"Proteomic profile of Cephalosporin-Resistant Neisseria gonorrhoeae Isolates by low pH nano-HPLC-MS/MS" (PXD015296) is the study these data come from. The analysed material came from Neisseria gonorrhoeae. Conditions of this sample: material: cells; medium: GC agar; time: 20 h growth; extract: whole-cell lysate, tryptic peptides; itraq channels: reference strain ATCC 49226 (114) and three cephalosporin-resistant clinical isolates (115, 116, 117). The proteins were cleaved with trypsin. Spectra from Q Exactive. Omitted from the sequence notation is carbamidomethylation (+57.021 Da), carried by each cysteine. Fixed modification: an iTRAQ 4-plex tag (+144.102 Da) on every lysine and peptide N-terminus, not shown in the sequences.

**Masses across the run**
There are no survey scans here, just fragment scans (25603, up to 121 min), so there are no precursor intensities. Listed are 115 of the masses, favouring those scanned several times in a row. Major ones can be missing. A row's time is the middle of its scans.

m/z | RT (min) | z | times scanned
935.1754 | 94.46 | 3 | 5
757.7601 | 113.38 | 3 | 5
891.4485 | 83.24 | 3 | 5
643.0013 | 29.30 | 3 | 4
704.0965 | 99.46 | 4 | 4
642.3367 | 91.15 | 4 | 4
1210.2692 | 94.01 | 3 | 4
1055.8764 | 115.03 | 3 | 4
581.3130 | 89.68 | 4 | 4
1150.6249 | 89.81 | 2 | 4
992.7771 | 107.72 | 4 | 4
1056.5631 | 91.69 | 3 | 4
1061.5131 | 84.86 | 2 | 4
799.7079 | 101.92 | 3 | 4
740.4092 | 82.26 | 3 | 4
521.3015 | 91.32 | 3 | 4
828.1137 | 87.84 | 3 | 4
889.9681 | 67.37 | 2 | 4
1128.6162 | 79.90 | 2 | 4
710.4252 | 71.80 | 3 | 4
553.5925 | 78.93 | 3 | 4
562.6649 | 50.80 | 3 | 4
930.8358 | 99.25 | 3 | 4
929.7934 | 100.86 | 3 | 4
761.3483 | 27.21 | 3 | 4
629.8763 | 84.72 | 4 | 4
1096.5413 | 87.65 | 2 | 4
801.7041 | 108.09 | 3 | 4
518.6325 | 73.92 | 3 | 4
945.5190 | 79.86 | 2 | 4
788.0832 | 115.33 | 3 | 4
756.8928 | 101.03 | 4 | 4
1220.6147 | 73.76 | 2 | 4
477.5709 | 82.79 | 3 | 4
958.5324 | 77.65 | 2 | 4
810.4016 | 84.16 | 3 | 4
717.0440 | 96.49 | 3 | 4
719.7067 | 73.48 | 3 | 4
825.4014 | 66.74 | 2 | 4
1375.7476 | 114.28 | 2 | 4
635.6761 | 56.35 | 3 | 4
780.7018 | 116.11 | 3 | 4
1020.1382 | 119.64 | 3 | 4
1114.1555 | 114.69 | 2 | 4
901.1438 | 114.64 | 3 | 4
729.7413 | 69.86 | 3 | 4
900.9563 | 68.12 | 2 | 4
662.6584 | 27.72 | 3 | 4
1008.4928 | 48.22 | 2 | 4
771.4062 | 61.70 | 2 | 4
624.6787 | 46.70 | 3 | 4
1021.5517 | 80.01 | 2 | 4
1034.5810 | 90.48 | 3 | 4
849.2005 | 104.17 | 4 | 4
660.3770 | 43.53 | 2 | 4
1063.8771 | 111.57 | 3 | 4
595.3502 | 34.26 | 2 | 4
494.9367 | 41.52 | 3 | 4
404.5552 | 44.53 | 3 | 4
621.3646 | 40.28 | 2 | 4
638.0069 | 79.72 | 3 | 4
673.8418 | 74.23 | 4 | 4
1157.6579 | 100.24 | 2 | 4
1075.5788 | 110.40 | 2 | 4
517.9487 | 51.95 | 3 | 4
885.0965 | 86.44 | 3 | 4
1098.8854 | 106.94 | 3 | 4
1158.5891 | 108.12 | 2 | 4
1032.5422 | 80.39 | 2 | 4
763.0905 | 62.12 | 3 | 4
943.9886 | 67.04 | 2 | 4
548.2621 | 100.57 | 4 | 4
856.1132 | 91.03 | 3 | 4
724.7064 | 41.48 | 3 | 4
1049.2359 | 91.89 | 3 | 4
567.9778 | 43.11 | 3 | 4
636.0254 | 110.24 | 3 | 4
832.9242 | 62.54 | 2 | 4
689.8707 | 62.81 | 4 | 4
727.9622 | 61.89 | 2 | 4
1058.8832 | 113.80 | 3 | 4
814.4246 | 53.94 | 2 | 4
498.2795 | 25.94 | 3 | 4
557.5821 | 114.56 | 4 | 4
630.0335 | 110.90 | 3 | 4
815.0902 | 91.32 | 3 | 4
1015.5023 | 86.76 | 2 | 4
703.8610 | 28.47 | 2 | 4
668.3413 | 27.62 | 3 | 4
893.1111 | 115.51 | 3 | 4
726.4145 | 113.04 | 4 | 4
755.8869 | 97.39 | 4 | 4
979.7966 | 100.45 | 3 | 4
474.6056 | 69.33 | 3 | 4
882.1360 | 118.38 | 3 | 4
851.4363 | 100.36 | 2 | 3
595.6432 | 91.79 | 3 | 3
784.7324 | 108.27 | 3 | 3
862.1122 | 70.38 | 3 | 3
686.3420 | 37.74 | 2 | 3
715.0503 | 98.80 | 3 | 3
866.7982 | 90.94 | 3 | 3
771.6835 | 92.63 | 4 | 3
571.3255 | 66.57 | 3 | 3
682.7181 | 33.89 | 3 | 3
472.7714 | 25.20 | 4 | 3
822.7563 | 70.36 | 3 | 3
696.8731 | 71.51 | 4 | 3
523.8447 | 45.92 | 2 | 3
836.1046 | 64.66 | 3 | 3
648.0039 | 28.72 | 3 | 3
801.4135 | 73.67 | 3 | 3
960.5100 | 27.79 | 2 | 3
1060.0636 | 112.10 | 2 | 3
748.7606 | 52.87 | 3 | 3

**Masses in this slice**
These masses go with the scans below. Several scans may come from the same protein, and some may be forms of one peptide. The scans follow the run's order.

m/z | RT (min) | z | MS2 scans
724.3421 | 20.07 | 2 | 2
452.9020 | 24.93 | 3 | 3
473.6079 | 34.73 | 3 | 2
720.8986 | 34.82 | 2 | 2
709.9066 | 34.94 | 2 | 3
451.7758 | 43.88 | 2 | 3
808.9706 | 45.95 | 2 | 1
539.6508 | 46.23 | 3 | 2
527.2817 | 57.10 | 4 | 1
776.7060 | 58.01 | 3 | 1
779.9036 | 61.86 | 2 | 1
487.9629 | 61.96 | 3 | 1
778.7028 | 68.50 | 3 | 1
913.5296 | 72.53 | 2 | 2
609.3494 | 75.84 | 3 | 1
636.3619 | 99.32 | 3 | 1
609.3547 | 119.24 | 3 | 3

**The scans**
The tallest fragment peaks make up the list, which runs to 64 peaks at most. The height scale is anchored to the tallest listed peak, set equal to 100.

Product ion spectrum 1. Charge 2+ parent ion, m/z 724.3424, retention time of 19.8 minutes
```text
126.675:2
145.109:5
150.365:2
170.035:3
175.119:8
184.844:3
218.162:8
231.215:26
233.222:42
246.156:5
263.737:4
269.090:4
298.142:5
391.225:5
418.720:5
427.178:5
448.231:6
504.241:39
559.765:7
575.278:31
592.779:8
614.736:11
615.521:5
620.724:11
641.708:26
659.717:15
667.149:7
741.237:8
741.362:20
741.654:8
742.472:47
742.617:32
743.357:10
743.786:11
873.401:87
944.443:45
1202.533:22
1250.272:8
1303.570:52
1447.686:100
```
Peak labels:
175.12 → y1 +R
873.40 → y8
944.44 → y9 +A
1202.53 → y11 +EE
246.16 → b1 +T
504.24 → b3 +EE
575.28 → b4 +A
743.36 → b6 +PA
218.16 → a1
427.18 → EEAP internal
145.11 → whole tag
Call: TEEAPAEENASR
Probability: 90%
From: DNA primase TraC (traC, A0AB74EPH0)

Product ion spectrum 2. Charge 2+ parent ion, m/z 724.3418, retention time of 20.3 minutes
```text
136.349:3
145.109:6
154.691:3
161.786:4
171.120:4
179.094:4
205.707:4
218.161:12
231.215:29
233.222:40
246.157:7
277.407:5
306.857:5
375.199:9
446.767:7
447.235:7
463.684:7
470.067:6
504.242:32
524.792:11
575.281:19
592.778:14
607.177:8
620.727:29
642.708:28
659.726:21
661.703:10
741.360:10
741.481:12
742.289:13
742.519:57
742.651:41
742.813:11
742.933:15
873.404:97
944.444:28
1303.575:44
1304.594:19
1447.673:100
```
The same precursor as scan 1. The peaks in common include that scan's b1, b3, b4, y8 and y9.
Peak labels:
447.24 → y4
873.40 → y8
944.44 → y9 +A
246.16 → b1 +T
375.20 → b2 +E
504.24 → b3 +E
575.28 → b4 +A
218.16 → a1
1447.67 → precursor
145.11 → whole tag
Call: TEEAPAEENASR
Probability: 90%
From: DNA primase TraC (traC, A0AB74EPH0)

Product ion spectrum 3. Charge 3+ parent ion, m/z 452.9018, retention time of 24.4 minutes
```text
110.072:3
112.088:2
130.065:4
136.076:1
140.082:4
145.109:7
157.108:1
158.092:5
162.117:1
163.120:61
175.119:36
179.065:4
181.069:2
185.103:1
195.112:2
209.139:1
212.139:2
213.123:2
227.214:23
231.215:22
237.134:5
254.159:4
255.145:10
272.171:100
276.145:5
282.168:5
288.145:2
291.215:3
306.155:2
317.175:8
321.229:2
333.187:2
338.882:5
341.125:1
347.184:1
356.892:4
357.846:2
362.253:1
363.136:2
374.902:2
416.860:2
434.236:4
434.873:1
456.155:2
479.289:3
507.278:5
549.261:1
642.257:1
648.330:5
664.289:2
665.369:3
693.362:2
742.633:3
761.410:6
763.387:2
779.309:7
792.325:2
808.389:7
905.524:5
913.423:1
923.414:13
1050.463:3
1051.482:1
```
Peak labels: no ion series assigned
Call: unknown

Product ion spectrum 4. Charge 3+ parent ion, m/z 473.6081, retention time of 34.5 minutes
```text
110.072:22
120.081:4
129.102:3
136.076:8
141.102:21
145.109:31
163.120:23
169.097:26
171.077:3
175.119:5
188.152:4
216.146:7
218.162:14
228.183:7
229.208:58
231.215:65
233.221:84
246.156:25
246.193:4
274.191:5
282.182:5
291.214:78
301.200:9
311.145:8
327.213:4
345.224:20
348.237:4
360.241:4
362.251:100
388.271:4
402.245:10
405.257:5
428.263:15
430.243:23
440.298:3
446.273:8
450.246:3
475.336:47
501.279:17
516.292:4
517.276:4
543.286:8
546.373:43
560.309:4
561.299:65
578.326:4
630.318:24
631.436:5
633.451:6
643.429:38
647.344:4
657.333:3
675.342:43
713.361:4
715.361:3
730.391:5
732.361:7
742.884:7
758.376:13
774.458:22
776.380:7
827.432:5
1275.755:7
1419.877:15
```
Peak labels:
291.21 → y1 +K
362.25 → y2 +A
475.34 → y3 +I
546.37 → y4 +A
643.43 → y5 +P
246.16 → b1 +T
345.22 → b2 +V
446.27 → b3 +T
561.30 → b4 +D
675.34 → b5 +N
274.19 → y1-NH3
578.33 → y10-H2O++
327.21 → b2-H2O
428.26 → b3-H2O
543.29 → b4-H2O
657.33 → b5-H2O
758.38 → b6-H2O
218.16 → a1
647.34 → a5
141.10 → PA-CO internal
169.10 → PA internal
282.18 → PAI internal
145.11 → whole tag
Call: TVTDNTPAIAK
Probability: 99%
From: DNA primase TraC (traC, A0AB74EPH0)

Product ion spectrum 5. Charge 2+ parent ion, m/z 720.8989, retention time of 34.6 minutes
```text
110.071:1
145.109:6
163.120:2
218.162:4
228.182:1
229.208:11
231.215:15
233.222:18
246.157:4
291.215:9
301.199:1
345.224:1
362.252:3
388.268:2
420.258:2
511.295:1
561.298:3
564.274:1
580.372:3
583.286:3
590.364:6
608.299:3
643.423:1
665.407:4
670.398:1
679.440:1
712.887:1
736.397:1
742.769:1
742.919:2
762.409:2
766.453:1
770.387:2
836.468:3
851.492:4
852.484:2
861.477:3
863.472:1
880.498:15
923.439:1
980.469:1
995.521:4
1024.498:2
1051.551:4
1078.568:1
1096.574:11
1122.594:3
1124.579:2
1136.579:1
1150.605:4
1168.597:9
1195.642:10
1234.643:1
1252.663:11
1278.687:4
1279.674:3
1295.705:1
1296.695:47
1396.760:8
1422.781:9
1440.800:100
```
Peak labels: no ion series assigned
Call: unassigned

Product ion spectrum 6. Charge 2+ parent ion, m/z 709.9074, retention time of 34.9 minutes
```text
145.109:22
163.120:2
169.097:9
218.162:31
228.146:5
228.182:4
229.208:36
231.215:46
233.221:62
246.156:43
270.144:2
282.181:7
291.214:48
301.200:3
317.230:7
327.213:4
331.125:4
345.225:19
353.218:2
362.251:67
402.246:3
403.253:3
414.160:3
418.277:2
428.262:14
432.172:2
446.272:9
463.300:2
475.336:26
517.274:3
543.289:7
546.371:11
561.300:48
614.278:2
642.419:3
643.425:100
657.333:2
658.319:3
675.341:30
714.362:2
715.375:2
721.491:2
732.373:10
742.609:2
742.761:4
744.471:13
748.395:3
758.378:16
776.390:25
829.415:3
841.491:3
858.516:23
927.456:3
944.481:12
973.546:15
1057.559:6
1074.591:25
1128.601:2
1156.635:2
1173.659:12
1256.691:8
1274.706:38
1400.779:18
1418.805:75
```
The same neutral mass as scan 4, at another charge and at about the same time. Recurring here: that scan's b3, b4, b5, y1, y2, y3, y4 and y5.
Peak labels:
291.21 → y1 +K
362.25 → y2 +A
475.34 → y3 +I
546.37 → y4 +A
643.43 → y5 +P
744.47 → y6 +T
858.52 → y7 +N
973.55 → y8 +D
1074.59 → y9 +T
1173.66 → y10 +V
246.16 → b1 +T
345.23 → b2 +V
446.27 → b3 +T
561.30 → b4 +D
675.34 → b5 +N
776.39 → b6 +T
944.48 → b8 +PA
1057.56 → b9 +I
1128.60 → b10 +A
841.49 → y7-NH3
1156.64 → y10-NH3
327.21 → b2-H2O
428.26 → b3-H2O
543.29 → b4-H2O
657.33 → b5-H2O
658.32 → b5-NH3
758.38 → b6-H2O
927.46 → b8-NH3
218.16 → a1
317.23 → a2
418.28 → a3
748.40 → a6
1418.81 → precursor
169.10 → PA internal
270.14 → TPA internal
282.18 → PAI internal
331.13 → TDN internal
353.22 → PAIA internal
432.17 → TDNT internal
145.11 → whole tag
Call: TVTDNTPAIAK
Probability: 99%
From: DNA primase TraC (traC, A0AB74EPH0)

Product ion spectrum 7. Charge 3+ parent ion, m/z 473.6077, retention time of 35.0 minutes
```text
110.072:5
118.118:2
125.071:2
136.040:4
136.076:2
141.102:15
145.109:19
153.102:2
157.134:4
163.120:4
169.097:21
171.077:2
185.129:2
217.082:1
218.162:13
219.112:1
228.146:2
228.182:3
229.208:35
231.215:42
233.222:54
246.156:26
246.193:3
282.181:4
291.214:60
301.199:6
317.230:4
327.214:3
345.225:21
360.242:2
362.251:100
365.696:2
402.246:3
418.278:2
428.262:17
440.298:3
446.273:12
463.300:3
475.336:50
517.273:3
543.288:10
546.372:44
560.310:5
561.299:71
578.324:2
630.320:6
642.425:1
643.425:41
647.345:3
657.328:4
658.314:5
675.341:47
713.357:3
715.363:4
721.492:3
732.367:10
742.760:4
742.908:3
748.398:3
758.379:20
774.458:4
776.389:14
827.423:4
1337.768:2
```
The same neutral mass as scan 6, in a different charge state and at about the same time. The peaks in common include scan 6's b4, b5, b6, y1, y2, y3, y4 and y5.
Peak labels:
291.21 → y1 +K
362.25 → y2 +A
475.34 → y3 +I
546.37 → y4 +A
643.43 → y5 +P
246.16 → b1 +T
345.23 → b2 +V
446.27 → b3 +T
561.30 → b4 +D
675.34 → b5 +N
776.39 → b6 +T
578.32 → y10-H2O++
327.21 → b2-H2O
428.26 → b3-H2O
543.29 → b4-H2O
657.33 → b5-H2O
658.31 → b5-NH3
758.38 → b6-H2O
218.16 → a1
317.23 → a2
418.28 → a3
647.35 → a5
748.40 → a6
141.10 → PA-CO internal
157.13 → AI-CO internal
169.10 → PA internal
185.13 → AI internal
217.08 → TD internal
282.18 → PAI internal
145.11 → whole tag
Call: TVTDNTPAIAK
Probability: 99%
From: DNA primase TraC (traC, A0AB74EPH0)

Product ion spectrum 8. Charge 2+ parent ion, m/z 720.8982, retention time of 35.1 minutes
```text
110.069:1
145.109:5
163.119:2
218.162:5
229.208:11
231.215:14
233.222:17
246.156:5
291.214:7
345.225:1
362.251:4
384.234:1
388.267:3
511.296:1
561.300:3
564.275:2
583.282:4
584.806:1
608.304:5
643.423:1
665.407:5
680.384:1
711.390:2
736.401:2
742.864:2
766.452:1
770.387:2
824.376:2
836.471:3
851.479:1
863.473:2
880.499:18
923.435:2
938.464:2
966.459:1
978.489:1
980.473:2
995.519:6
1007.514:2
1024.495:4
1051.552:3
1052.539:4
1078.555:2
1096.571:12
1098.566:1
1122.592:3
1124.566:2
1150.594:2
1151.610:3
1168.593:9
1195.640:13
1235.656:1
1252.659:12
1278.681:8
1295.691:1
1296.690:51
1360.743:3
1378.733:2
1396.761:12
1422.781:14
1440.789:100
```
Peak labels: no ion series assigned
Call: no confident match

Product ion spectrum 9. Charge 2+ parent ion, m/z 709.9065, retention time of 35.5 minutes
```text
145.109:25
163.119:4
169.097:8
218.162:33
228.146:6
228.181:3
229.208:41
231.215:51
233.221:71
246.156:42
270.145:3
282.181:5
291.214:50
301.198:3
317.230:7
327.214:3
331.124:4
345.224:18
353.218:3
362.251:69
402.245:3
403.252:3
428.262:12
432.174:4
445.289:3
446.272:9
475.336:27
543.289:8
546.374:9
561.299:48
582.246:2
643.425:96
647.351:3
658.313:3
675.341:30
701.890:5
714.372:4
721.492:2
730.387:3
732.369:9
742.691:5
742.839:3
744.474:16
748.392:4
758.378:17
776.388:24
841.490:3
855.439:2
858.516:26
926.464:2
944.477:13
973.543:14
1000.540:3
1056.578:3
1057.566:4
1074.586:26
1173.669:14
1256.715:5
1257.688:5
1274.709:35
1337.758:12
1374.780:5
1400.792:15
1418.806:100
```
Same precursor as scan 6. The peaks in common include scan 6's y2, y3, y4, y5, y6, y7, y8 and y9.
Peak labels:
291.21 → y1 +K
362.25 → y2 +A
475.34 → y3 +I
546.37 → y4 +A
643.43 → y5 +P
744.47 → y6 +T
858.52 → y7 +N
973.54 → y8 +D
1074.59 → y9 +T
246.16 → b1 +T
345.22 → b2 +V
446.27 → b3 +T
561.30 → b4 +D
675.34 → b5 +N
776.39 → b6 +T
944.48 → b8 +PA
1057.57 → b9 +I
841.49 → y7-NH3
1056.58 → y9-H2O
327.21 → b2-H2O
428.26 → b3-H2O
543.29 → b4-H2O
658.31 → b5-NH3
758.38 → b6-H2O
855.44 → b7-H2O
926.46 → b8-H2O
218.16 → a1
317.23 → a2
647.35 → a5
748.39 → a6
1418.81 → precursor
169.10 → PA internal
270.15 → TPA internal
282.18 → PAI internal
331.12 → TDN internal
353.22 → PAIA internal
432.17 → TDNT internal
145.11 → whole tag
Call: TVTDNTPAIAK
Probability: 99%
From: DNA primase TraC (traC, A0AB74EPH0)

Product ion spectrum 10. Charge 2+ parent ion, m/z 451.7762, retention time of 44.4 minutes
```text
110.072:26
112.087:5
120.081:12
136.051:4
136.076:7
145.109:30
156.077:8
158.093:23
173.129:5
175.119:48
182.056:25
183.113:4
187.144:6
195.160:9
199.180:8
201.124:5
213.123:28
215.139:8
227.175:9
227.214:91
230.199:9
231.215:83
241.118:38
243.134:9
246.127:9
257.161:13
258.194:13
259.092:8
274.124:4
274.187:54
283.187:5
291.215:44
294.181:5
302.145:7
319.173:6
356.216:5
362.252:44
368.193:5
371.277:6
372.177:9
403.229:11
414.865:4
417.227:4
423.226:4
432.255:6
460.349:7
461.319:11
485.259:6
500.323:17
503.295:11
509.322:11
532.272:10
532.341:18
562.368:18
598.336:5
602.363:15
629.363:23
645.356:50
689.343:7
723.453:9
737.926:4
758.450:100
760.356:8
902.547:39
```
Peak labels: no ion series assigned
Call: unassigned

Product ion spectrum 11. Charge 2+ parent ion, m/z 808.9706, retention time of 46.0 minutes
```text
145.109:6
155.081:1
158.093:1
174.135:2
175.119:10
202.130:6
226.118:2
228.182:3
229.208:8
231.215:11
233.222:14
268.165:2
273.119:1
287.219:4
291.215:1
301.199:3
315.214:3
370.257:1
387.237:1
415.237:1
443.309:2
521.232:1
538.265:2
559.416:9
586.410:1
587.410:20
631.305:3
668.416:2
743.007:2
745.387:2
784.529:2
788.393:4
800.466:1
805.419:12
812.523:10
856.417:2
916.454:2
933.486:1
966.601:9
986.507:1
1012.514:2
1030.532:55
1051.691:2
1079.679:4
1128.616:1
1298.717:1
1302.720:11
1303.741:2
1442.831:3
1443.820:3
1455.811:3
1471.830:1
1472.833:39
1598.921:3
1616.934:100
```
Peak labels:
175.12 → y1 +R
538.27 → y4 +FTD
805.42 → y7 +PGI
933.49 → y8 +Q
1030.53 → y9 +P
1302.72 → y10 +K
202.13 → b1 +G
315.21 → b2 +I
587.41 → b3 +K
812.52 → b5 +PQ
966.60 → b7 +PG
1079.68 → b8 +I
1442.83 → b11 +FTD
158.09 → y1-NH3
273.12 → y2-NH3
521.23 → y4-NH3
788.39 → y7-NH3
916.45 → y8-NH3
1012.51 → y9-H2O
174.14 → a1
287.22 → a2
559.42 → a3
784.53 → a5
1051.69 → a8
800.47 → precursor-NH3++
1616.93 → precursor
155.08 → PG internal
226.12 → PQ internal
268.17 → PGI internal
370.26 → KP internal
415.24 → PGIF internal
631.31 → PGIFTD internal
145.11 → whole tag
Call: GIKPQPGIFTDR
Probability: 99%
From: DNA primase TraC (traC, A0AB74EPH0)

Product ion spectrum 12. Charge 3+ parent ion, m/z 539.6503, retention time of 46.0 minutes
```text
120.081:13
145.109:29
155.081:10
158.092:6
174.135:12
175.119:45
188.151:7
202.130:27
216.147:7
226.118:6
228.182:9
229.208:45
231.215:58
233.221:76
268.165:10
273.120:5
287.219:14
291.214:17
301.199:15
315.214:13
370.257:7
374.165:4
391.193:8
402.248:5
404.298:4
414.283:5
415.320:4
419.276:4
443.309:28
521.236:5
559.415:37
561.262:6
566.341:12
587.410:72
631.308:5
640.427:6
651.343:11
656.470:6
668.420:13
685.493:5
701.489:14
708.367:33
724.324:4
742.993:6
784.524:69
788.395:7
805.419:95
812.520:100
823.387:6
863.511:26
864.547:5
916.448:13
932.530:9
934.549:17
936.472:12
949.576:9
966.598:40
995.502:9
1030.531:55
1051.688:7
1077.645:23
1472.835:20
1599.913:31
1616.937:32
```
Same neutral mass as scan 11, at another charge and at about the same time. Shared peaks include that scan's b1, b2, b3, b5, b7, y1, y7 and y9.
Peak labels:
175.12 → y1 +R
391.19 → y3 +TD
651.34 → y5 +IF
708.37 → y6 +G
805.42 → y7 +P
1030.53 → y9 +PQ
202.13 → b1 +G
315.21 → b2 +I
587.41 → b3 +K
812.52 → b5 +PQ
966.60 → b7 +PG
158.09 → y1-NH3
273.12 → y2-NH3
374.17 → y3-NH3
521.24 → y4-NH3
788.40 → y7-NH3
916.45 → y8-NH3
949.58 → b7-NH3
174.14 → a1
287.22 → a2
559.42 → a3
784.52 → a5
1616.94 → precursor
155.08 → PG internal
226.12 → PQ internal
268.17 → PGI internal
370.26 → KP internal
631.31 → PGIFTD internal
120.08 → immonium F
145.11 → whole tag
Call: GIKPQPGIFTDR
Probability: 99%
From: DNA primase TraC (traC, A0AB74EPH0)

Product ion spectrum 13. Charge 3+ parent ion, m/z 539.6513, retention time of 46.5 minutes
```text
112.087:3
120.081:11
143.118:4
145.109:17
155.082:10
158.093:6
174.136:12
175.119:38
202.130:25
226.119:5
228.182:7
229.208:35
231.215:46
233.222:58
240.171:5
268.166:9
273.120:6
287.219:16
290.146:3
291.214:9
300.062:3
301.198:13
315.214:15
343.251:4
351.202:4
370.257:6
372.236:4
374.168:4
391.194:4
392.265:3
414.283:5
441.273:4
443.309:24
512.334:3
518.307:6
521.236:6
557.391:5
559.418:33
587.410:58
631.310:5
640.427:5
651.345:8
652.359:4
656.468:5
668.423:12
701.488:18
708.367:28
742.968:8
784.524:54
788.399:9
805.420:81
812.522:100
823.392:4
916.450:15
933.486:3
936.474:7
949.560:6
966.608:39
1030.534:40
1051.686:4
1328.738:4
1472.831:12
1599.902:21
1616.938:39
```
The same precursor as scan 12. Shared peaks include that scan's b5, b7, y1, y3, y5, y6, y7 and y9.
Peak labels:
175.12 → y1 +R
290.15 → y2 +D
391.19 → y3 +T
651.35 → y5 +IF
708.37 → y6 +G
805.42 → y7 +P
933.49 → y8 +Q
1030.53 → y9 +P
202.13 → b1 +G
315.21 → b2 +I
587.41 → b3 +K
812.52 → b5 +PQ
966.61 → b7 +PG
158.09 → y1-NH3
273.12 → y2-NH3
374.17 → y3-NH3
521.24 → y4-NH3
788.40 → y7-NH3
916.45 → y8-NH3
949.56 → b7-NH3
174.14 → a1
287.22 → a2
559.42 → a3
784.52 → a5
1616.94 → precursor
155.08 → PG internal
226.12 → PQ internal
268.17 → PGI internal
370.26 → KP internal
631.31 → PGIFTD internal
112.09 → immonium R-NH3
120.08 → immonium F
145.11 → whole tag
Call: GIKPQPGIFTDR
Probability: 99%
From: DNA primase TraC (traC, A0AB74EPH0)

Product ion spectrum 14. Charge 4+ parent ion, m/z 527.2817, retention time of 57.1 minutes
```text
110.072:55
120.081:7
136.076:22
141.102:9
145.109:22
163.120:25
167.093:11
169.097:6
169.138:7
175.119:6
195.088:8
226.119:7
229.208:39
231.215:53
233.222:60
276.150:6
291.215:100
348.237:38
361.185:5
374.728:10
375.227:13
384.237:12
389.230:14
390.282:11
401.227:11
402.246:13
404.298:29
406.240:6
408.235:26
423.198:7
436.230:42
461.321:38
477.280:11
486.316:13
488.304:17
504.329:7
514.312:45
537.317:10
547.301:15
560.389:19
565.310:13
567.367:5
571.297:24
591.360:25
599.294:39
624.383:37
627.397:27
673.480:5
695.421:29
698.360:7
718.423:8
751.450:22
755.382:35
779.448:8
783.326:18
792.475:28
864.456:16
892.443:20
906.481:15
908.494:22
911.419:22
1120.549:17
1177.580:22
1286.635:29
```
Peak labels:
291.22 → y1 +K
404.30 → y2 +I
567.37 → y3 +Y
624.38 → y4 +G
695.42 → y5 +A
792.48 → y6 +P
436.23 → b3 +SGF
599.29 → b4 +Y
698.36 → b5 +V
755.38 → b6 +G
892.44 → b7 +H
1120.55 → b9 +LD
1177.58 → b10 +G
408.24 → a3
571.30 → a4
226.12 → PAG internal
423.20 → GHLD internal
110.07 → immonium H
120.08 → immonium F
136.08 → immonium Y
145.11 → whole tag
Call: SGFYVGHLDGHPAGYIK
Probability: 99%
From: DNA primase TraC (traC, A0AB74EPH0)
Probable second peptide in the scan: QAGLIASTVSNVK [z=3] - y2 390.28, b3 401.23, y3 504.33, b4 514.31, y4 591.36, b5 627.40

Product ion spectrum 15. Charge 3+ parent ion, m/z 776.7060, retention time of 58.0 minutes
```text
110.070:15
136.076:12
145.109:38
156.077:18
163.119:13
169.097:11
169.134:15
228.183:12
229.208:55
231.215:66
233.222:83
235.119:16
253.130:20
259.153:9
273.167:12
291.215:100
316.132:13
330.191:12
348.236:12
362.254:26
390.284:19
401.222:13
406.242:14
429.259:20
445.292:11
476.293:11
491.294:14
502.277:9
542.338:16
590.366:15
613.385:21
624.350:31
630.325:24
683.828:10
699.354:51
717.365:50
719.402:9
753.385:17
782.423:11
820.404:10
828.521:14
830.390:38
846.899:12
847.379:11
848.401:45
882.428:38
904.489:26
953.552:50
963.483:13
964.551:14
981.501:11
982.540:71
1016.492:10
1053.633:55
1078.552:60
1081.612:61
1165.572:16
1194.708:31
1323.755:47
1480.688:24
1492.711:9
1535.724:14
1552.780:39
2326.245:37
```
Peak labels:
291.22 → y1 +K
406.24 → y2 +D
624.35 → y4 +FA
753.39 → y5 +E
882.43 → y6 +E
981.50 → y7 +V
1078.55 → y8 +P
1165.57 → y9 +S
1480.69 → y12 +PAM[Oxidation]
273.17 → b1 +Q
401.22 → b2 +Q
502.28 → b3 +T
630.33 → b4 +Q
717.37 → b5 +S
848.40 → b6 +M
1016.49 → b8 +PA
963.48 → y7-H2O
683.83 → y11-NH3++
699.35 → b5-H2O
830.39 → b6-H2O
820.40 → a6
316.13 → SMP internal
145.11 → whole tag
Call: QQTQSMPAM[Oxidation]SPVEEFADK
Probability: 99%
From: DNA primase TraC (traC, A0AB74EPH0)

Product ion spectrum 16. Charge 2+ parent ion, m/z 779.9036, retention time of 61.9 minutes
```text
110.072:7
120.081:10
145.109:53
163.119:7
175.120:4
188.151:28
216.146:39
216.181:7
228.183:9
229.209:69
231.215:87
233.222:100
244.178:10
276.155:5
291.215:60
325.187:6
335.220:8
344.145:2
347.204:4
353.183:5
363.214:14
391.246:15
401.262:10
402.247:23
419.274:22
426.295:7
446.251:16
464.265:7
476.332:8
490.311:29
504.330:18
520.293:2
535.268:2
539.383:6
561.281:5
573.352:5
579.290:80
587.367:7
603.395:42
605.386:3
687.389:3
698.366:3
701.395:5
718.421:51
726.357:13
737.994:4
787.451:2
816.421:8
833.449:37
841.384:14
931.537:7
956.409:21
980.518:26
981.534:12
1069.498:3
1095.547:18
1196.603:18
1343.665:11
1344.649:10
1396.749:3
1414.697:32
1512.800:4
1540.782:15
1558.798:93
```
Peak labels:
291.22 → y1 +K
419.27 → y2 +Q
490.31 → y3 +A
603.40 → y4 +L
718.42 → y5 +D
833.45 → y6 +N[Deamidated]
980.52 → y7 +F
1095.55 → y8 +D
1196.60 → y9 +T
1343.67 → y10 +F
216.15 → b1 +A
363.21 → b2 +F
464.27 → b3 +T
579.29 → b4 +D
726.36 → b5 +F
841.38 → b6 +N[Deamidated]
956.41 → b7 +D
1069.50 → b8 +L
401.26 → y2-H2O
402.25 → y2-NH3
701.40 → y5-NH3
816.42 → y6-NH3
446.25 → b3-H2O
561.28 → b4-H2O
188.15 → a1
335.22 → a2
698.37 → a5
1558.80 → precursor
344.15 → N[Deamidated]DL internal
120.08 → immonium F
145.11 → whole tag
Call: AFTDFN[Deamidated]DLAQK
Probability: 99%
From: DNA primase TraC (traC, A0AB74EPH0)

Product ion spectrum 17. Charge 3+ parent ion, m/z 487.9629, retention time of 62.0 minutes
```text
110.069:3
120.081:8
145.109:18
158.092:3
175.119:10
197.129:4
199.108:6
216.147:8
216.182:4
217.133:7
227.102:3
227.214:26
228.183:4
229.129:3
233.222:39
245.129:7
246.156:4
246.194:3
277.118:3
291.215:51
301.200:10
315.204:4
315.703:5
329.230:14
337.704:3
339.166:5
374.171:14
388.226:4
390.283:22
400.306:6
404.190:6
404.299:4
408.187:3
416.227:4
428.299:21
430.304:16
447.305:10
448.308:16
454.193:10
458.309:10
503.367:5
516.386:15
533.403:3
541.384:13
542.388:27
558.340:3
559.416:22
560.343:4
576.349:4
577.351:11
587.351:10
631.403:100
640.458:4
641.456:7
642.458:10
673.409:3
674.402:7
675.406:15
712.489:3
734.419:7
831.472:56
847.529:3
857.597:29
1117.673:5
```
Peak labels:
175.12 → y1 +R
246.16 → y2 +A
458.31 → y4 +LV
587.35 → y5 +E
734.42 → y6 +F
831.47 → y7 +P
631.40 → b3 +VKD
158.09 → y1-NH3
229.13 → y2-NH3
216.18 → a1
374.17 → PFE internal
120.08 → immonium F
145.11 → whole tag
Call: VKDPFELVAR
Probability: 99%
From: Homoserine dehydrogenase (NGO_0779, Q5F8J4)

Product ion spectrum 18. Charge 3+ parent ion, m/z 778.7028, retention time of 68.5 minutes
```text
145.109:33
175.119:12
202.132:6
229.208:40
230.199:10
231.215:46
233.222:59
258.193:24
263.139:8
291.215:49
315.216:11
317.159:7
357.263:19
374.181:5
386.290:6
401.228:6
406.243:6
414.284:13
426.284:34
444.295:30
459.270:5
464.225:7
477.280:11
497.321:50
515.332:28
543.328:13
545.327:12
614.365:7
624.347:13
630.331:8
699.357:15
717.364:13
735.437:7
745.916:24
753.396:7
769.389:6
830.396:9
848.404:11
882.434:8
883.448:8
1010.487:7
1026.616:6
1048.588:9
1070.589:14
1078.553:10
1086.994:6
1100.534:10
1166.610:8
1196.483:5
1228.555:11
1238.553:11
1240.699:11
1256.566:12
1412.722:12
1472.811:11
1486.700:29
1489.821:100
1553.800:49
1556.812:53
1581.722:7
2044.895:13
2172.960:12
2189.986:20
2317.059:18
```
Peak labels: no ion series assigned
Call: not identified

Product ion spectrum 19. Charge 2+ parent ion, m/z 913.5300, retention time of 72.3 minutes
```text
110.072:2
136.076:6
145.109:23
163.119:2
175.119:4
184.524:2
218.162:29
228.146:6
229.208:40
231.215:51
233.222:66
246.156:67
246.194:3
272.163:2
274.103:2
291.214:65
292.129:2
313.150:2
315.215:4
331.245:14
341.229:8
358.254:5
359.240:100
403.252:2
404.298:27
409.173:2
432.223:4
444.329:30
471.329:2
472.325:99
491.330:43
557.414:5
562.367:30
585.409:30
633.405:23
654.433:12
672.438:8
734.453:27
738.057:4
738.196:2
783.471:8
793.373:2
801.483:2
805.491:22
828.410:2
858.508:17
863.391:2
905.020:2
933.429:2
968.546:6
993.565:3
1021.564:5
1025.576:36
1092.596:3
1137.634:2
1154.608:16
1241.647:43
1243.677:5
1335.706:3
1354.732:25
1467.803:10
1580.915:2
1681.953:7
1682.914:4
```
Peak labels:
291.21 → y1 +K
404.30 → y2 +I
491.33 → y3 +S
562.37 → y4 +A
633.41 → y5 +A
734.45 → y6 +T
805.49 → y7 +A
403.25 → y7++
968.55 → y8 +Y
1025.58 → y9 +G
1154.61 → y10 +E
1241.65 → y11 +S
1354.73 → y12 +L
1467.80 → y13 +I
1580.92 → y14 +I
246.16 → b1 +T
359.24 → b2 +I
472.33 → b3 +I
585.41 → b4 +L
672.44 → b5 +S
801.48 → b6 +E
858.51 → b7 +G
1021.56 → b8 +Y
1092.60 → b9 +A
341.23 → b2-H2O
654.43 → b5-H2O
783.47 → b6-H2O
218.16 → a1
331.25 → a2
444.33 → a3
557.41 → a4
993.57 → a8
905.02 → precursor-NH3++
274.10 → SEG internal
292.13 → GYA internal
136.08 → immonium Y
145.11 → whole tag
Call: TIILSEGYATAASIK
Probability: 99%
From: DNA primase TraC (traC, A0AB74EPH0)

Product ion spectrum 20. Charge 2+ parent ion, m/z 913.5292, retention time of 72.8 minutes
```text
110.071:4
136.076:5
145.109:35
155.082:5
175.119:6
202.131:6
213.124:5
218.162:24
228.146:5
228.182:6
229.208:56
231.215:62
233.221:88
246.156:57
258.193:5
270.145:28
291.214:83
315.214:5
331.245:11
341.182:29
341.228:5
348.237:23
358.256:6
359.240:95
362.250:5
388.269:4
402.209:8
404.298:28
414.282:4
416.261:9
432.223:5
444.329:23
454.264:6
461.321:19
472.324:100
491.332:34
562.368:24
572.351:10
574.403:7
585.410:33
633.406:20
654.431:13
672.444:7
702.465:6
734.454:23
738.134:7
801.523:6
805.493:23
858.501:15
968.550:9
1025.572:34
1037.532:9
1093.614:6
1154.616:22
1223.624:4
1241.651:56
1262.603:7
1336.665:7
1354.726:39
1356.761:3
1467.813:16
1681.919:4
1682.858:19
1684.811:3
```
The same precursor as scan 19. Shared peaks include that scan's y6, y7, y8, y9, y10, y11, y12 and y13.
Peak labels:
291.21 → y1 +K
404.30 → y2 +I
491.33 → y3 +S
562.37 → y4 +A
633.41 → y5 +A
734.45 → y6 +T
805.49 → y7 +A
968.55 → y8 +Y
1025.57 → y9 +G
1154.62 → y10 +E
1241.65 → y11 +S
1354.73 → y12 +L
1467.81 → y13 +I
246.16 → b1 +T
359.24 → b2 +I
472.32 → b3 +I
585.41 → b4 +L
672.44 → b5 +S
858.50 → b7 +EG
1223.62 → y11-H2O
341.23 → b2-H2O
654.43 → b5-H2O
218.16 → a1
331.25 → a2
444.33 → a3
136.08 → immonium Y
145.11 → whole tag
Call: TIILSEGYATAASIK
Probability: 99%
From: DNA primase TraC (traC, A0AB74EPH0)

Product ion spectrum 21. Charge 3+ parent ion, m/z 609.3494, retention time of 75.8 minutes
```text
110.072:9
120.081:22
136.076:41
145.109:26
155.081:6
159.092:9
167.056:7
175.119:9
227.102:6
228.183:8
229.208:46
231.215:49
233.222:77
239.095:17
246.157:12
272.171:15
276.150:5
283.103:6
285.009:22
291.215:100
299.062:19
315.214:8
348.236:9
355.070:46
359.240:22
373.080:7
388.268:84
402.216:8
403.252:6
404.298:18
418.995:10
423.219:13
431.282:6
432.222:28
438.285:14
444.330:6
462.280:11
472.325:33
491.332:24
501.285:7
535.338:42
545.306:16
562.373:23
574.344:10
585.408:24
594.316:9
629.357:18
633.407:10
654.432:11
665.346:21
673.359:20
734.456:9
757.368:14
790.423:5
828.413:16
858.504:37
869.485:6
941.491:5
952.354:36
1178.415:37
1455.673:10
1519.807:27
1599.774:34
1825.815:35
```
The same neutral mass as scan 20, in a different charge state, but 3 min later. Shared peaks include scan 20's b4, b7, y1, y2, y3, y4, y5 and y6.
Peak labels:
291.22 → y1 +K
404.30 → y2 +I
491.33 → y3 +S
562.37 → y4 +A
633.41 → y5 +A
734.46 → y6 +T
403.25 → y7++ +A
246.16 → b1 +T
359.24 → b2 +I
472.33 → b3 +I
585.41 → b4 +L
858.50 → b7 +SEG
654.43 → b5-H2O
444.33 → a3
136.08 → immonium Y
145.11 → whole tag
Call: TIILSEGYATAASIK
Probability: 90%
From: DNA primase TraC (traC, A0AB74EPH0)

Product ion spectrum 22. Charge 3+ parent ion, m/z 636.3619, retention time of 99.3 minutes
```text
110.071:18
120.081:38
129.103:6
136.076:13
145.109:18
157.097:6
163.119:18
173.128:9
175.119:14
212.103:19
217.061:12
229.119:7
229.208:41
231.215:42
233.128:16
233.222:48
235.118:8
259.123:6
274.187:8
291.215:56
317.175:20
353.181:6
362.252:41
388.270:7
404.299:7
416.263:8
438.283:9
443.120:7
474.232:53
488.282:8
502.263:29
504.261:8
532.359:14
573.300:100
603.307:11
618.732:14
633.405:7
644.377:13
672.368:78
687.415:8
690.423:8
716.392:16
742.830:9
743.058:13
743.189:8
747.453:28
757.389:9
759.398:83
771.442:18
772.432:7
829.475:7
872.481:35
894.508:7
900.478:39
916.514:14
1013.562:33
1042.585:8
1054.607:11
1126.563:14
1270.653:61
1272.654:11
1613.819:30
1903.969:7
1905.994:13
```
Peak labels:
291.22 → y1 +K
362.25 → y2 +A
532.36 → y4 +GI
633.41 → y5 +T
690.42 → y6 +G
747.45 → y7 +G
894.51 → y8 +F
474.23 → b3 +DVD
573.30 → b4 +V
672.37 → b5 +V
771.44 → b6 +V
900.48 → b7 +E
1013.56 → b8 +L
274.19 → y1-NH3
644.38 → a5
872.48 → a7
120.08 → immonium F
145.11 → whole tag
Call: DVDVVVELFGGTGIAK
Probability: 99%
From: Homoserine dehydrogenase (NGO_0779, Q5F8J4)

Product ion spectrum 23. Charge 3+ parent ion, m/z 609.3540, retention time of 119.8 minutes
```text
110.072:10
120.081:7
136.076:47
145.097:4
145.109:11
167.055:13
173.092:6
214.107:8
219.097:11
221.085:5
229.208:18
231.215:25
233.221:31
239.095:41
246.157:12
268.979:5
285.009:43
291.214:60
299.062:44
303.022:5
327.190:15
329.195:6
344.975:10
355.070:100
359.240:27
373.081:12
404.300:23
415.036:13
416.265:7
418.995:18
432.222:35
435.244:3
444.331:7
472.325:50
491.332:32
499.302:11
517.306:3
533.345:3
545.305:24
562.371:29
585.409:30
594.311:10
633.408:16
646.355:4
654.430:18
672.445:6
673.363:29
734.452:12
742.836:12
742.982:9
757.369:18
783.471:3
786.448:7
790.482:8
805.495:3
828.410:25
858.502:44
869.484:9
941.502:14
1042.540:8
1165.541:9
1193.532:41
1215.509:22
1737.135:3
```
Same neutral mass as scan 20, at another charge, but 47 min later. Shared peaks include scan 20's b7, y1, y2, y3, y4, y5, y6 and y7.
Peak labels:
291.21 → y1 +K
404.30 → y2 +I
491.33 → y3 +S
562.37 → y4 +A
633.41 → y5 +A
734.45 → y6 +T
805.50 → y7 +A
246.16 → b1 +T
359.24 → b2 +I
472.33 → b3 +I
585.41 → b4 +L
672.45 → b5 +S
858.50 → b7 +EG
654.43 → b5-H2O
783.47 → b6-H2O
444.33 → a3
136.08 → immonium Y
145.11 → whole tag
Call: TIILSEGYATAASIK
Probability: 99%
From: DNA primase TraC (traC, A0AB74EPH0)

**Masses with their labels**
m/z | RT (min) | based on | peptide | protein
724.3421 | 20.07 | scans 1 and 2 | TEEAPAEENASR | traC
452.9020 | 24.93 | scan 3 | unassigned | -
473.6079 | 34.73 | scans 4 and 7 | TVTDNTPAIAK | traC
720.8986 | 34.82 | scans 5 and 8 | unassigned | -
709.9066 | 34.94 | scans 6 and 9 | TVTDNTPAIAK | traC
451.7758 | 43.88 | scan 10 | unassigned | -
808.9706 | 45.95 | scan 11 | GIKPQPGIFTDR | traC
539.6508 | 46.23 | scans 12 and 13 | GIKPQPGIFTDR | traC
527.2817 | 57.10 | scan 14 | SGFYVGHLDGHPAGYIK | traC
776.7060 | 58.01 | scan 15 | QQTQSMPAM[Oxidation]SPVEEFADK | traC
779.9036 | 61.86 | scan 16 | AFTDFN[Deamidated]DLAQK | traC
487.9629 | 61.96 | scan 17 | VKDPFELVAR | NGO_0779
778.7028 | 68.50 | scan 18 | unassigned | -
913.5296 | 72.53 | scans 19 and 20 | TIILSEGYATAASIK | traC
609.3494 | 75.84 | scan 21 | TIILSEGYATAASIK | traC
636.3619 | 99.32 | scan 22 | DVDVVVELFGGTGIAK | NGO_0779
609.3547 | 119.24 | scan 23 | TIILSEGYATAASIK | traC

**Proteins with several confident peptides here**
- Scans 1, 2, 4, 6, 7, 9, 11, 12, 13, 14, 15, 16, 19, 20, 21 and 23: 7 peptides of DNA primase TraC (traC, A0AB74EPH0). These scans cover residues 479-489, 569-580, 627-644, 677-693, 765-776, 829-843 and 927-937 of its 999 residues.
- Scans 17 and 22: 2 peptides of Homoserine dehydrogenase (NGO_0779, Q5F8J4). These scans cover residues 60-69 and 71-86 of its 435 residues.